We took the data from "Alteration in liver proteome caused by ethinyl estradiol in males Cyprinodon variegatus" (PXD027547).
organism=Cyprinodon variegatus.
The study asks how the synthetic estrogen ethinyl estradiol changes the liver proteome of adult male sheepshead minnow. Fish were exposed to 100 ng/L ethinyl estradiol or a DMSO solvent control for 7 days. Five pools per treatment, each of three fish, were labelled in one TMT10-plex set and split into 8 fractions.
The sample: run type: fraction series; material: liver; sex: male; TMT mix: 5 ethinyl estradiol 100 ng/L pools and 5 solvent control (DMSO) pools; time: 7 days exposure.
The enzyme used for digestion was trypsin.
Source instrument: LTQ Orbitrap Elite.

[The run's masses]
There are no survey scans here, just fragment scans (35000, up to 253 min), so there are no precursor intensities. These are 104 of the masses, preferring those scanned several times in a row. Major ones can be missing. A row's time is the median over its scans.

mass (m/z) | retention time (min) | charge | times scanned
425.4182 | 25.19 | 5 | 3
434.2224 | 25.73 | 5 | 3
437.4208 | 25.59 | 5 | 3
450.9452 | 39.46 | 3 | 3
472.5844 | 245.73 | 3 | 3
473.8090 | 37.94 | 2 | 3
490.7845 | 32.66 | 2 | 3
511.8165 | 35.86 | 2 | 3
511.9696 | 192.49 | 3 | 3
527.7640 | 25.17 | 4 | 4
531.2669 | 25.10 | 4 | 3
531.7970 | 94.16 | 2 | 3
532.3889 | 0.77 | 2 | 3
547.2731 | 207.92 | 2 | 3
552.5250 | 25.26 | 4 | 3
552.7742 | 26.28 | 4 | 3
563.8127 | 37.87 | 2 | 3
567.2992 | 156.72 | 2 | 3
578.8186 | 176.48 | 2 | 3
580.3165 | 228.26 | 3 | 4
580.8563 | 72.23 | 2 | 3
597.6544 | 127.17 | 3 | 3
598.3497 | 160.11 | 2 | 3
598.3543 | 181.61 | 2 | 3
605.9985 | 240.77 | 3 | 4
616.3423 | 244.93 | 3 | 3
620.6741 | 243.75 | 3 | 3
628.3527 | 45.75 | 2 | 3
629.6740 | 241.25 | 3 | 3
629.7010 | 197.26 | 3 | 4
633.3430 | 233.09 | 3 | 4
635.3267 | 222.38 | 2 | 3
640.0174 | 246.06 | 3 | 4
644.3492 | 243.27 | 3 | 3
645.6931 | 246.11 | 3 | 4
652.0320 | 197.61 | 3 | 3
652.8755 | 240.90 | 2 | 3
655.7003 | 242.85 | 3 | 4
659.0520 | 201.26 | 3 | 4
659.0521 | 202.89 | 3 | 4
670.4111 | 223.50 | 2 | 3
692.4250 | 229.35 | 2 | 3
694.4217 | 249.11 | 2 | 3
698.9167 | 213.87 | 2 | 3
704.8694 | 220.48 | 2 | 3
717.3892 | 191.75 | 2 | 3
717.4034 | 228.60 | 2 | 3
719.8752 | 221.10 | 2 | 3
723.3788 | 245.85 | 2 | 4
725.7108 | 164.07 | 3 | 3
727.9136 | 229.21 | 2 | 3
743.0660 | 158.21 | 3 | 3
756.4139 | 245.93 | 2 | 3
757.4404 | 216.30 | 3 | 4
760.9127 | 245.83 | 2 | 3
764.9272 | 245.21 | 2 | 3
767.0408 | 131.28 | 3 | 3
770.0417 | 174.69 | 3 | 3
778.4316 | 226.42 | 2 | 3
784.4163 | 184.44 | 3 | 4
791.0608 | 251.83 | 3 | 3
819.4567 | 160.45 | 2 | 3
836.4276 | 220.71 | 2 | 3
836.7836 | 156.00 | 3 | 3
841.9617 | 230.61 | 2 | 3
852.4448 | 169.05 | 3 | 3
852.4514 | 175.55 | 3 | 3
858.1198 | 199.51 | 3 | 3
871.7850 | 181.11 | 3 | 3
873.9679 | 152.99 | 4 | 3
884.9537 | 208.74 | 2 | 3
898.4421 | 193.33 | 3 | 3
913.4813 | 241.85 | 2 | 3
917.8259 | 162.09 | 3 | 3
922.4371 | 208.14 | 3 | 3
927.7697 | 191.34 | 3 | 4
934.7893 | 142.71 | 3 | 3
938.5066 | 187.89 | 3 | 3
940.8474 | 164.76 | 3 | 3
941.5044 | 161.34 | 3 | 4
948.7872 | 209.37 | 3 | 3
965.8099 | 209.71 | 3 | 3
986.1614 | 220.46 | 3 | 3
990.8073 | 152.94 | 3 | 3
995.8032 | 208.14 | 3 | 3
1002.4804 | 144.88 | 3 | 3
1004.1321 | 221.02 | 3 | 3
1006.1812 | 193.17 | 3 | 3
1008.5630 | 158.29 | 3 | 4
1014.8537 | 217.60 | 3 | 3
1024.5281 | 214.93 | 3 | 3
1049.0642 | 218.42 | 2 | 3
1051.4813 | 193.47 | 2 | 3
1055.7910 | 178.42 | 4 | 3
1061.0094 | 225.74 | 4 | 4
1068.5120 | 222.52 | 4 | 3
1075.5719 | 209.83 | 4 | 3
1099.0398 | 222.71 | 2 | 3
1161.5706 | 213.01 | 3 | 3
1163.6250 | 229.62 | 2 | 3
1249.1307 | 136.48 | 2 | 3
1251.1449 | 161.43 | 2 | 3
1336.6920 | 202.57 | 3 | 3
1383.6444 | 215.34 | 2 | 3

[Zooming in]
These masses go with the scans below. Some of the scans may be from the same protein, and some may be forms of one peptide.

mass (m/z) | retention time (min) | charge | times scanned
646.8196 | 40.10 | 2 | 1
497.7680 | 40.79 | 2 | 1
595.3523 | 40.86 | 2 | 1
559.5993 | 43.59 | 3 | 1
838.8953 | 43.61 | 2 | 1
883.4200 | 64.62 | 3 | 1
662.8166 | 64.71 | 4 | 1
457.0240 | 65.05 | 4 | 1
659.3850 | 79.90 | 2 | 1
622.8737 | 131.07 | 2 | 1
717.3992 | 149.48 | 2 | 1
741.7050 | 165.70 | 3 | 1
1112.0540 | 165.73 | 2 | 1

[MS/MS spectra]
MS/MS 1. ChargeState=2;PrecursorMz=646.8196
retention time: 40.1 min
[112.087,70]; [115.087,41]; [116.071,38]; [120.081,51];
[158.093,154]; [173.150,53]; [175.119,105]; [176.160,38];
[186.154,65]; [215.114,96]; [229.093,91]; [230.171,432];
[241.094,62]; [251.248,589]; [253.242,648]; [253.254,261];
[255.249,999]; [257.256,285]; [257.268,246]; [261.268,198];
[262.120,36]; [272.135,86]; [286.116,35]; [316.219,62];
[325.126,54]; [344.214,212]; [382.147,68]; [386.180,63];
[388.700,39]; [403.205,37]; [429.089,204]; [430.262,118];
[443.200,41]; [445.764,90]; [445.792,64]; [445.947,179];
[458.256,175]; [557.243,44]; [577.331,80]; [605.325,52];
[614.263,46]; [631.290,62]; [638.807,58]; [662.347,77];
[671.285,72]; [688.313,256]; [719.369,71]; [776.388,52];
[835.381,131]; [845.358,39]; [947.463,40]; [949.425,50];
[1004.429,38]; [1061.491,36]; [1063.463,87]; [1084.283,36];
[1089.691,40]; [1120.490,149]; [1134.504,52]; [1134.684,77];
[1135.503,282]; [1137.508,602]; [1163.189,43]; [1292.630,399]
Likeliest peptide: [+229.1629]-NNFGGGGGGGGGR, confident, 99%
Assigned peaks: y1 = 175.119; y5 = 403.205; y9 = 631.290; y10 = 688.313; y11 = 835.381; y12 = 949.425; b1 = 344.214; b2 = 458.256; b3 = 605.325; b4 = 662.347; b5 = 719.369; b6 = 776.388; b11 = 1061.491; y1-NH3 = 158.093; y2-NH3 = 215.114; y3-NH3 = 272.135; y5-NH3 = 386.180; y6-NH3 = 443.200; y8-NH3 = 557.243; y9-NH3 = 614.263; y10-NH3 = 671.285; a1 = 316.219; a2 = 430.262; a3 = 577.331; precursor = 1292.630; int(GGGG) = 229.093; int(FGG) = 262.120; immonium R-NH3 = 112.087; immonium F = 120.081; whole tag = 230.171

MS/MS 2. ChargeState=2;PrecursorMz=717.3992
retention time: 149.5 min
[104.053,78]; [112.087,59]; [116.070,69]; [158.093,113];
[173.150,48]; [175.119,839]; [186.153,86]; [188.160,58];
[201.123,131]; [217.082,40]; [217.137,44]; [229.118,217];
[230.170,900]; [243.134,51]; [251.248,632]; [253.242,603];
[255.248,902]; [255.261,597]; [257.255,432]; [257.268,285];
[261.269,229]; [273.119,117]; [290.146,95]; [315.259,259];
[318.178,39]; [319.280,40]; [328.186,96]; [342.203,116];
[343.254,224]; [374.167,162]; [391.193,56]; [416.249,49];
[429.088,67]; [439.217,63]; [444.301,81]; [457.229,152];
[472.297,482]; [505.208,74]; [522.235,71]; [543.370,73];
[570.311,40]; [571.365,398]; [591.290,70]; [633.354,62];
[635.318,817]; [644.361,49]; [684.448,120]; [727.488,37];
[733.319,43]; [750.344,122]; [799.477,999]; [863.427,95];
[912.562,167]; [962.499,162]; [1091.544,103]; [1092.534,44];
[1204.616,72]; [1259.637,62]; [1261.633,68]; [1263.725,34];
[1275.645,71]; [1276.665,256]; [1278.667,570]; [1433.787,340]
Likeliest peptide: [+229.1629]-IEVIDIMTDR, confident, 99%
Assigned peaks: y1 = 175.119; y2 = 290.146; y3 = 391.193; y4 = 522.235; y5 = 635.318; y6 = 750.344; y7 = 863.427; y8 = 962.499; y9 = 1091.544; b1 = 343.254; b2 = 472.297; b3 = 571.365; b4 = 684.448; b5 = 799.477; b6 = 912.562; y1-NH3 = 158.093; y2-NH3 = 273.119; y3-NH3 = 374.167; y4-NH3 = 505.208; y6-NH3 = 733.319; a1 = 315.259; a2 = 444.301; a3 = 543.370; precursor = 1433.787; int(EV-CO) = 201.123; int(TD) = 217.082; int(EV) = 229.118; int(VID) = 328.186; int(EVI) = 342.203; int(EVID) = 457.229; immonium M = 104.053; immonium R-NH3 = 112.087; whole tag = 230.170

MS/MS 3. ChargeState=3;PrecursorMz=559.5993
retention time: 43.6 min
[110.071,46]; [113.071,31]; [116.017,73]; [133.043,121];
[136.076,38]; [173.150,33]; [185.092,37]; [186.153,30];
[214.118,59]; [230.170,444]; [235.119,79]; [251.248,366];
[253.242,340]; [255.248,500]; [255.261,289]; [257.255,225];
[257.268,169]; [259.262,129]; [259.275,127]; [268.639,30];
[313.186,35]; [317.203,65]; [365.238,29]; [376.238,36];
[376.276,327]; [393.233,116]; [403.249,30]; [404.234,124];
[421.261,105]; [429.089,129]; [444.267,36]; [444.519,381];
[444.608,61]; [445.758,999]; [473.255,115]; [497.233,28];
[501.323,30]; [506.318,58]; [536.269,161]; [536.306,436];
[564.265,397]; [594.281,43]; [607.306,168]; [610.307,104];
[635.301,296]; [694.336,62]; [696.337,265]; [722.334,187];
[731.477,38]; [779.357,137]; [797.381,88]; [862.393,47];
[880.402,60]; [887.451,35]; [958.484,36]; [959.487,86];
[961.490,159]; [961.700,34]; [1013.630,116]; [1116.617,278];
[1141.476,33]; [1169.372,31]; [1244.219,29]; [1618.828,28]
Likeliest peptide: [+229.1629]-SSC[+57.0215]ASGTTC[+57.0215]C[+57.0215]K[+229.1629], confident, 99%
Assigned peaks: y1 = 376.276; y2 = 536.306; y3 = 696.337; y4 = 797.381; b1 = 317.203; b2 = 404.234; b3 = 564.265; b4 = 635.301; b5 = 722.334; b6 = 779.357; b7 = 880.402; b9 = 1141.476; b7-H2O = 862.393; a2 = 376.238; a3 = 536.269; a4 = 607.306; a5 = 694.336; immonium C(cam) = 133.043; whole tag = 230.170

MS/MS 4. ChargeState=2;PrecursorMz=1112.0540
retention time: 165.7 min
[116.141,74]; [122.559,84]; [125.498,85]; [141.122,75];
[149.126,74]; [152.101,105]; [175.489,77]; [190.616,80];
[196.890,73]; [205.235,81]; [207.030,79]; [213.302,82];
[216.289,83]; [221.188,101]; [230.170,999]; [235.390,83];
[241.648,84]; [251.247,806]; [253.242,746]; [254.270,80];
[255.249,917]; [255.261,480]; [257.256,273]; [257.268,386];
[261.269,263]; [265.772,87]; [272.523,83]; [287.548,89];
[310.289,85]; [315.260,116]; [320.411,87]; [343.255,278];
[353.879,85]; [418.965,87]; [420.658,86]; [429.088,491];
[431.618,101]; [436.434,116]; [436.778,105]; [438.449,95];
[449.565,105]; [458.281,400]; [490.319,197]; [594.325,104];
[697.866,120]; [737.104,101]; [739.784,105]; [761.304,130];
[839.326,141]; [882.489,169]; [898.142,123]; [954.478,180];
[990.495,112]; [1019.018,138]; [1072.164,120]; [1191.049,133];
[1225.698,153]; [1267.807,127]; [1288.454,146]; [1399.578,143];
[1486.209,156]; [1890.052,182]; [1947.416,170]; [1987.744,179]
Likeliest peptide: [+229.1629]-IDFSFDENPYFENK[+229.1629], fairly confident, 90%
Assigned peaks: y2 = 490.319; b1 = 343.255; b2 = 458.281; b6 = 954.478; a1 = 315.260; whole tag = 230.170

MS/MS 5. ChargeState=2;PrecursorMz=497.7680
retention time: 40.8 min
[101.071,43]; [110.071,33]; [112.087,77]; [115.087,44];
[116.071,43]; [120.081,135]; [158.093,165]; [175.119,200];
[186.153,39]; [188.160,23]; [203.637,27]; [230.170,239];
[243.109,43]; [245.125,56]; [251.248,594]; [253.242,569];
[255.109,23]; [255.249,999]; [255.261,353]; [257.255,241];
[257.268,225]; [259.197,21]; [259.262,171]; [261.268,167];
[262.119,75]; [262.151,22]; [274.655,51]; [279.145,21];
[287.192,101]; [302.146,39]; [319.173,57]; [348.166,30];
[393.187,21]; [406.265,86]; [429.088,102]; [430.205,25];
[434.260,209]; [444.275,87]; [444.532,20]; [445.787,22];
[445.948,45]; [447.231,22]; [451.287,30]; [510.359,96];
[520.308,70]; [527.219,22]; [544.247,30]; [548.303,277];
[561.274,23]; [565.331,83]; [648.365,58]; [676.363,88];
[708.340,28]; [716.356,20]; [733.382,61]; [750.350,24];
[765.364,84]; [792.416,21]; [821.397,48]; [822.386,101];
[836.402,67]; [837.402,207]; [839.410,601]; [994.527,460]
Likeliest peptide: [+229.1629]-GFNQGSR, confident, 99%
Assigned peaks: y1 = 175.119; y2 = 262.151; y3 = 319.173; y4 = 447.231; y5 = 561.274; y6 = 708.340; b1 = 287.192; b2 = 434.260; b3 = 548.303; b4 = 676.363; b5 = 733.382; y1-NH3 = 158.093; y2-NH3 = 245.125; y3-NH3 = 302.146; y4-NH3 = 430.205; y5-NH3 = 544.247; b5-NH3 = 716.356; a1 = 259.197; a2 = 406.265; a3 = 520.308; a4 = 648.365; precursor = 994.527; immonium Q = 101.071; immonium R-NH3 = 112.087; immonium F = 120.081; whole tag = 230.170

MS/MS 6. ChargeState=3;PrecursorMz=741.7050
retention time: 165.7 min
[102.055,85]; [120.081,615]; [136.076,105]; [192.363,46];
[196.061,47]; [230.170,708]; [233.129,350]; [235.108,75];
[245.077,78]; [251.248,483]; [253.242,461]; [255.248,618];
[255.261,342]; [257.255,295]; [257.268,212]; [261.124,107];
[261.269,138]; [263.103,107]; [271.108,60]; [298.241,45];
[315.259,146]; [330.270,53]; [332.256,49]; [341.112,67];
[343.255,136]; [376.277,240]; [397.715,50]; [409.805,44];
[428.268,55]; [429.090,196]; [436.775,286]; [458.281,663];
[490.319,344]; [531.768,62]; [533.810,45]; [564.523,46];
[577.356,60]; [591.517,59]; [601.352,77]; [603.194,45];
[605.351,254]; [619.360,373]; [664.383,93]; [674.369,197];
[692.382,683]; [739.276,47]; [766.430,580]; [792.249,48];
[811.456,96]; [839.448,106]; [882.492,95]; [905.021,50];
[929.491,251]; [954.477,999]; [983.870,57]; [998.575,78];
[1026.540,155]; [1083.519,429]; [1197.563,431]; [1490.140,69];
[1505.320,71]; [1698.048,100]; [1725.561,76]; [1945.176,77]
Same neutral mass as scan 4, at another charge and at about the same time. Shared peaks include that scan's b1, b2, b6 and y2.
Likeliest peptide: [+229.1629]-IDFSFDENPYFENK[+229.1629], confident, 99%
Assigned peaks: y1 = 376.277; y2 = 490.319; y3 = 619.360; y4 = 766.430; y5 = 929.491; y6 = 1026.540; b1 = 343.255; b2 = 458.281; b3 = 605.351; b4 = 692.382; b5 = 839.448; b6 = 954.477; b7 = 1083.519; b8 = 1197.563; y3-H2O = 601.352; b4-H2O = 674.369; a1 = 315.259; a3 = 577.356; a4 = 664.383; a5 = 811.456; int(PY-CO) = 233.129; int(FS) = 235.108; int(DE) = 245.077; int(PY) = 261.124; int(DF) = 263.103; immonium E = 102.055; immonium F = 120.081; immonium Y = 136.076; whole tag = 230.170

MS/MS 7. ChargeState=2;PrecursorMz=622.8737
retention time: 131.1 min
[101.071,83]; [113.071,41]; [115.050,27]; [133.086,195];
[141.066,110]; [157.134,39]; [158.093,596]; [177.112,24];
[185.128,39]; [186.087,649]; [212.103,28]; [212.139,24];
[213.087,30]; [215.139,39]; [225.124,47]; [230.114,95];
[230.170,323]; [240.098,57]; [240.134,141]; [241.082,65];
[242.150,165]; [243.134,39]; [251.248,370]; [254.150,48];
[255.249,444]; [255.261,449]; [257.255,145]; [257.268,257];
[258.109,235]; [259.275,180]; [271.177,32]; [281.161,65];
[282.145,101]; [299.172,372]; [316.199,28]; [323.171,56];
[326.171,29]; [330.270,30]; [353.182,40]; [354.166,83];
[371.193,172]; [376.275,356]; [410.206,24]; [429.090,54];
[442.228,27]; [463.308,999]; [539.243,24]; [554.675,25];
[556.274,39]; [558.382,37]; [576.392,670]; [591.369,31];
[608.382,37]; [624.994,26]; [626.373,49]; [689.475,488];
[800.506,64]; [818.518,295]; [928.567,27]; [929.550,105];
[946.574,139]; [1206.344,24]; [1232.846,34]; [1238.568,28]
Likeliest peptide: NALQELLSK[+229.1629], confident, 99%
Assigned peaks: y1 = 376.275; y2 = 463.308; y3 = 576.392; y4 = 689.475; y5 = 818.518; y6 = 946.574; b2 = 186.087; b3 = 299.172; b5 = 556.274; y3-H2O = 558.382; y5-H2O = 800.506; y6-H2O = 928.567; y6-NH3 = 929.550; b3-H2O = 281.161; b3-NH3 = 282.145; b4-NH3 = 410.206; b5-NH3 = 539.243; a2 = 158.093; a3 = 271.177; int(AL-CO) = 157.134; int(AL) = 185.128; int(EL-CO) = 215.139; int(EL-H2O) = 225.124; int(QE-CO) = 230.114; int(QE-H2O) = 240.098; int(LQ) = 242.150; int(EL) = 243.134; int(QE) = 258.109; int(LQE-H2O) = 353.182; int(LQE) = 371.193; int(ALQE) = 442.228; immonium Q = 101.071; whole tag = 230.170

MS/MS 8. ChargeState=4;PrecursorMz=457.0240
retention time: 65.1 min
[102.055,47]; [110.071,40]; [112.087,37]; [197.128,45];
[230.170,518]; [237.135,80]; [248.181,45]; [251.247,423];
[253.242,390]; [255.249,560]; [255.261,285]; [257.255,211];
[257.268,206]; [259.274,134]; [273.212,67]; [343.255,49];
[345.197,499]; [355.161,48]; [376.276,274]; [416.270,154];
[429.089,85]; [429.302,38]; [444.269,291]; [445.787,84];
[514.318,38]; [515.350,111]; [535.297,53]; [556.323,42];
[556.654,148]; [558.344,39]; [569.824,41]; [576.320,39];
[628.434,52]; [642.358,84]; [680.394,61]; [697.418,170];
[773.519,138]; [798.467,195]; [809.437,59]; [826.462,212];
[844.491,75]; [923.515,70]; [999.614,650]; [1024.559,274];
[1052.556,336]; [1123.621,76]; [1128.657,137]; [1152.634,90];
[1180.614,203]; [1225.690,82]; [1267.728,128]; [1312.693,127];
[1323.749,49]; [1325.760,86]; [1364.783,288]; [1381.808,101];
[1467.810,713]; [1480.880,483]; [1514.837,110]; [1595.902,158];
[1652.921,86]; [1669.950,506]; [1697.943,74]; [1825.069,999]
Likeliest peptide: [+229.1629]-DVPREPEQLRK[+229.1629], confident, 99%
Assigned peaks: y1 = 376.276; y4 = 773.519; y6 = 999.614; y7 = 1128.657; y9 = 1381.808; y10 = 1480.880; b1 = 345.197; b2 = 444.269; b4 = 697.418; b5 = 826.462; b6 = 923.515; b7 = 1052.556; b8 = 1180.614; y2-NH3 = 515.350; y3-NH3 = 628.434; y7-NH3 2+ = 556.323; y8-NH3 = 1267.728; y9-NH3 = 1364.783; b4-NH3 = 680.394; b5-NH3 = 809.437; a2 = 416.270; a5 = 798.467; a7 = 1024.559; precursor = 1825.069; int(PEQ) = 355.161; immonium E = 102.055; immonium R-NH3 = 112.087; whole tag = 230.170

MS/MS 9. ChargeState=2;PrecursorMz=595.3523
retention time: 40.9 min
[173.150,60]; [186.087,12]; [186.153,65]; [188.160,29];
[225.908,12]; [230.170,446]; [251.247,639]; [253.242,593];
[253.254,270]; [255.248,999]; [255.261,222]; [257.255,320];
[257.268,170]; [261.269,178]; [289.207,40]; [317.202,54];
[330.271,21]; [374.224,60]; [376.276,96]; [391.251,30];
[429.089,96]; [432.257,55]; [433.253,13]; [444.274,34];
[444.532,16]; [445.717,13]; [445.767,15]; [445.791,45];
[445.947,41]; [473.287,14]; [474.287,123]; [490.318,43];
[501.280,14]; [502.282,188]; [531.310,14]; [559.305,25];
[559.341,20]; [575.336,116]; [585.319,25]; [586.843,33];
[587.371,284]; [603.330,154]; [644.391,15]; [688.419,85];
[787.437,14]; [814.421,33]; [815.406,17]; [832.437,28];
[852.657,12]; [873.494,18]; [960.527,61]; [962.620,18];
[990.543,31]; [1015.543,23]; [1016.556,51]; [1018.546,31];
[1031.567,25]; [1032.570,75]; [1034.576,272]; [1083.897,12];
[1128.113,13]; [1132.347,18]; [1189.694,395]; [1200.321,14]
Likeliest peptide: [+229.1629]-SGQTPNK[+229.1629], confident, 99%
Assigned peaks: y1 = 376.276; y2 = 490.318; y3 = 587.371; y4 = 688.419; y6 = 873.494; b1 = 317.202; b2 = 374.224; b3 = 502.282; b4 = 603.330; b6 = 814.421; y2-NH3 = 473.287; b4-H2O = 585.319; a1 = 289.207; a3 = 474.287; a4 = 575.336; precursor-NH3 2+ = 586.843; precursor = 1189.694; whole tag = 230.170

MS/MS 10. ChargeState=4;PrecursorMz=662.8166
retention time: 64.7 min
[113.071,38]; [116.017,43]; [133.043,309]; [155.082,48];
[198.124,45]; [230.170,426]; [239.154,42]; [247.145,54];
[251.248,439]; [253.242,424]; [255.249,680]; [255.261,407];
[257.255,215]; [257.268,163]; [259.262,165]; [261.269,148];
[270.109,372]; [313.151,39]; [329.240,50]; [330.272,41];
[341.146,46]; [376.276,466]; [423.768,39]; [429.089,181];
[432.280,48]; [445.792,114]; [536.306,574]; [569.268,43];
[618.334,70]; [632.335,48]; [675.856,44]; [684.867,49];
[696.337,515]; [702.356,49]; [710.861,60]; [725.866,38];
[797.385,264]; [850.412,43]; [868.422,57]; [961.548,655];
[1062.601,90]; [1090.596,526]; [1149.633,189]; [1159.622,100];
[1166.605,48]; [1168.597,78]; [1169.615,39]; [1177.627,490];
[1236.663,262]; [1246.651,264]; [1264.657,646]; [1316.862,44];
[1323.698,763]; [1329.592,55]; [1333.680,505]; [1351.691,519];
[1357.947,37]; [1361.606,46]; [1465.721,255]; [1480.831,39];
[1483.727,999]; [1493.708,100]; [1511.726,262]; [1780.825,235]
Likeliest peptide: [+229.1629]-VK[+229.1629]C[+57.0215]DESSSC[+57.0215]PGDATC[+57.0215]C[+57.0215]K[+229.1629], confident, 99%
Assigned peaks: y1 = 376.276; y2 = 536.306; y3 = 696.337; y4 = 797.385; y5 = 868.422; y8 2+ = 569.268; b1 = 329.240; b3 2+ = 423.768; b4 = 961.548; b5 = 1090.596; b6 = 1177.627; b7 = 1264.657; b8 = 1351.691; b9 = 1511.726; b12 = 1780.825; y5-H2O = 850.412; b6-H2O = 1159.622; b7-H2O = 1246.651; b8-H2O = 1333.680; b9-H2O = 1493.708; a5 = 1062.601; a6 = 1149.633; a7 = 1236.663; a8 = 1323.698; a9 = 1483.727; int(PG) = 155.082; int(PGD) = 270.109; int(PGDA) = 341.146; immonium C(cam) = 133.043; whole tag = 230.170

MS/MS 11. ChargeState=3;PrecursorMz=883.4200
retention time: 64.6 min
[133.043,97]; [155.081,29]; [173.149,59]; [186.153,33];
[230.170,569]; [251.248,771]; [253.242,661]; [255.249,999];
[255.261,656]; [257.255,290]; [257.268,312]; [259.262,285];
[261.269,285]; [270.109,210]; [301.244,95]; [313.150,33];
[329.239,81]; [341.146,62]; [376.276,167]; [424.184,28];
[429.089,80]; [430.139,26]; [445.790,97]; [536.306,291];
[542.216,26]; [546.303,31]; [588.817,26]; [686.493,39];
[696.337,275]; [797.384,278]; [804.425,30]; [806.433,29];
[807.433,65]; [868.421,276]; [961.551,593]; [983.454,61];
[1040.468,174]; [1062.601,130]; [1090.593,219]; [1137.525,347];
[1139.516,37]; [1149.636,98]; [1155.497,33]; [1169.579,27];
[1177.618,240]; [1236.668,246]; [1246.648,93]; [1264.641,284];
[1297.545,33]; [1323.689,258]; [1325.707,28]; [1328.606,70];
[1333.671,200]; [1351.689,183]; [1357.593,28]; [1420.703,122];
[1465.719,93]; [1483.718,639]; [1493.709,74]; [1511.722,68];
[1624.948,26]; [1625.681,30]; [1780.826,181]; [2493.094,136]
Same neutral mass as scan 10, at another charge and at about the same time. Recurring here: that scan's b8, b9, b12, y1, y2, y3, y4 and y5.
Likeliest peptide: [+229.1629]-VK[+229.1629]C[+57.0215]DESSSC[+57.0215]PGDATC[+57.0215]C[+57.0215]K[+229.1629], confident, 99%
Assigned peaks: y1 = 376.276; y2 = 536.306; y3 = 696.337; y4 = 797.384; y5 = 868.421; y6 = 983.454; y7 = 1040.468; y8 = 1137.525; y9 = 1297.545; b1 = 329.239; b2 = 686.493; b4 = 961.551; b5 = 1090.593; b6 = 1177.618; b8 = 1351.689; b9 = 1511.722; b12 = 1780.826; b7-H2O = 1246.648; b8-H2O = 1333.671; b9-H2O = 1493.709; a1 = 301.244; a5 = 1062.601; a6 = 1149.636; a8 = 1323.689; a9 = 1483.718; int(PGD) = 270.109; int(PGDA) = 341.146; int(C[+57.0215]PGD) = 430.139; immonium C(cam) = 133.043; whole tag = 230.170

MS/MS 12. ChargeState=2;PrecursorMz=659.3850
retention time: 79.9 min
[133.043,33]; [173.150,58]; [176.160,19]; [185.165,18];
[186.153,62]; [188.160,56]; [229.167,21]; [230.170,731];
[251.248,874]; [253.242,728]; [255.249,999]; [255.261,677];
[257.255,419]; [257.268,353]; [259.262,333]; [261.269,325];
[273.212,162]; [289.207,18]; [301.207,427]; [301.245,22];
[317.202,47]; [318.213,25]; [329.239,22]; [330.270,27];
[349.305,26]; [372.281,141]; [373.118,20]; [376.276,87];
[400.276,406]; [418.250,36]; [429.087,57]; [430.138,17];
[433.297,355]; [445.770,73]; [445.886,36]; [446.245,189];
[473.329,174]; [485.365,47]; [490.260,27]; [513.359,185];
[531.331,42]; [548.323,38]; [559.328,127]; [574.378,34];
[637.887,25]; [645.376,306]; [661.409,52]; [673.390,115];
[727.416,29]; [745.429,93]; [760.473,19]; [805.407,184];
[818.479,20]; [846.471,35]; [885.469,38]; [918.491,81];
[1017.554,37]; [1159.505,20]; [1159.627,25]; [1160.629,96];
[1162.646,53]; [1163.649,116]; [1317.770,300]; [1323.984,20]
Likeliest peptide: [+229.1629]-AVIC[+57.0215]PDGK[+229.1629], confident, 99%
Assigned peaks: y1 = 376.276; y2 = 433.297; y3 = 548.323; y4 = 645.376; y5 = 805.407; y6 = 918.491; y7 = 1017.554; b1 = 301.207; b2 = 400.276; b3 = 513.359; b4 = 673.390; b6 = 885.469; a1 = 273.212; a2 = 372.281; a3 = 485.365; int(C[+57.0215]PD) = 373.118; int(C[+57.0215]PDG) = 430.138; immonium C(cam) = 133.043; whole tag = 230.170

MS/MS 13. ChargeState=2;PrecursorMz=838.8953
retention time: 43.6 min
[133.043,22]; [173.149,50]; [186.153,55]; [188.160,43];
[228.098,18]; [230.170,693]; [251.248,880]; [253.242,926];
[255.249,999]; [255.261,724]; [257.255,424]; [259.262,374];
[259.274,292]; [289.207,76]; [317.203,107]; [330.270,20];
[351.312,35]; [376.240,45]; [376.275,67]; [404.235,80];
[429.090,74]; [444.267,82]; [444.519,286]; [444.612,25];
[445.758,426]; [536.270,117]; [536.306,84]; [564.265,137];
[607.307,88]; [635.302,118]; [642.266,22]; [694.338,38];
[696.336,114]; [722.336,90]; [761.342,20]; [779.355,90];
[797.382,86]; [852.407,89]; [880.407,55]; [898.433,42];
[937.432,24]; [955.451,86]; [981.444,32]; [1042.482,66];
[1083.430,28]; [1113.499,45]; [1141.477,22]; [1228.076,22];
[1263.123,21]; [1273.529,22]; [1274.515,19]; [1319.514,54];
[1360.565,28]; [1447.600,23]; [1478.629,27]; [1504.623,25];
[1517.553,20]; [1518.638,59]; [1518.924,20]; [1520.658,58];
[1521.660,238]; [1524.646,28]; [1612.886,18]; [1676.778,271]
Same neutral mass as scan 3, in a different charge state and at about the same time. Recurring here: scan 3's b5, b6, b7, b9, y1, y2, y3 and y4.
Likeliest peptide: [+229.1629]-SSC[+57.0215]ASGTTC[+57.0215]C[+57.0215]K[+229.1629], confident, 99%
Assigned peaks: y1 = 376.275; y2 = 536.306; y3 = 696.336; y4 = 797.382; y5 = 898.433; y6 = 955.451; y7 = 1042.482; y10 = 1360.565; b1 = 317.203; b2 = 404.235; b3 = 564.265; b4 = 635.302; b5 = 722.336; b6 = 779.355; b7 = 880.407; b8 = 981.444; b9 = 1141.477; y6-H2O = 937.432; b6-H2O = 761.342; a1 = 289.207; a2 = 376.240; a3 = 536.270; a4 = 607.307; a5 = 694.338; a7 = 852.407; precursor = 1676.778; immonium C(cam) = 133.043; whole tag = 230.170

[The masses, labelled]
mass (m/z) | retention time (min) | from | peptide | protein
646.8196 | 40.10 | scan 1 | [+229.1629]-NNFGGGGGGGGGR | Heterogeneous nuclear ribonucleoprotein A1a (A0A3Q2CX48)
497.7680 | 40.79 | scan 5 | [+229.1629]-GFNQGSR | Heterogeneous nuclear ribonucleoprotein A1a (A0A3Q2CX48)
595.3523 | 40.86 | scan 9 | [+229.1629]-SGQTPNK[+229.1629] | a variant or close relative of SET
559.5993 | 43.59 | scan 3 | [+229.1629]-SSC[+57.0215]ASGTTC[+57.0215]C[+57.0215]K[+229.1629] | Granulin b (A0A3Q2DTQ9)
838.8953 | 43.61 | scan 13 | [+229.1629]-SSC[+57.0215]ASGTTC[+57.0215]C[+57.0215]K[+229.1629] | Granulin b (A0A3Q2DTQ9)
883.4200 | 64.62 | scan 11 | [+229.1629]-VK[+229.1629]C[+57.0215]DESSSC[+57.0215]PGDATC[+57.0215]C[+57.0215]K[+229.1629] | Granulin b (A0A3Q2DTQ9)
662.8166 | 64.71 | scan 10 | [+229.1629]-VK[+229.1629]C[+57.0215]DESSSC[+57.0215]PGDATC[+57.0215]C[+57.0215]K[+229.1629] | Granulin b (A0A3Q2DTQ9)
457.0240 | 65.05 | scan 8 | [+229.1629]-DVPREPEQLRK[+229.1629] | Heterogeneous nuclear ribonucleoprotein A1a (A0A3Q2CX48)
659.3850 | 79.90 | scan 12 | [+229.1629]-AVIC[+57.0215]PDGK[+229.1629] | Granulin b (A0A3Q2DTQ9)
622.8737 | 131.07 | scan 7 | NALQELLSK[+229.1629] | 40S ribosomal protein S25 (A0A3Q2DZU3)
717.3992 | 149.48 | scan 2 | [+229.1629]-IEVIDIMTDR | Heterogeneous nuclear ribonucleoprotein A1a (A0A3Q2CX48)
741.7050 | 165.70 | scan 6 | [+229.1629]-IDFSFDENPYFENK[+229.1629] | a variant or close relative of SET
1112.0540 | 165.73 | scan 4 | [+229.1629]-IDFSFDENPYFENK[+229.1629] | a variant or close relative of SET

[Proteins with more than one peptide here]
- Scans 1, 2, 5 and 8: 4 peptides of Heterogeneous nuclear ribonucleoprotein A1a (A0A3Q2CX48). These scans cover residues 4-14, 130-139, 208-214 and 305-317 of its 338 residues.
- Scans 3, 10, 11, 12 and 13: 3 peptides of Granulin b (A0A3Q2DTQ9). These scans cover residues 169-176, 404-420 and 602-612 of its 766 residues.
- Scans 4, 6 and 9: 2 peptides of SET nuclear proto-oncogene (SET, A0A3Q2DHG2) or of its close relatives.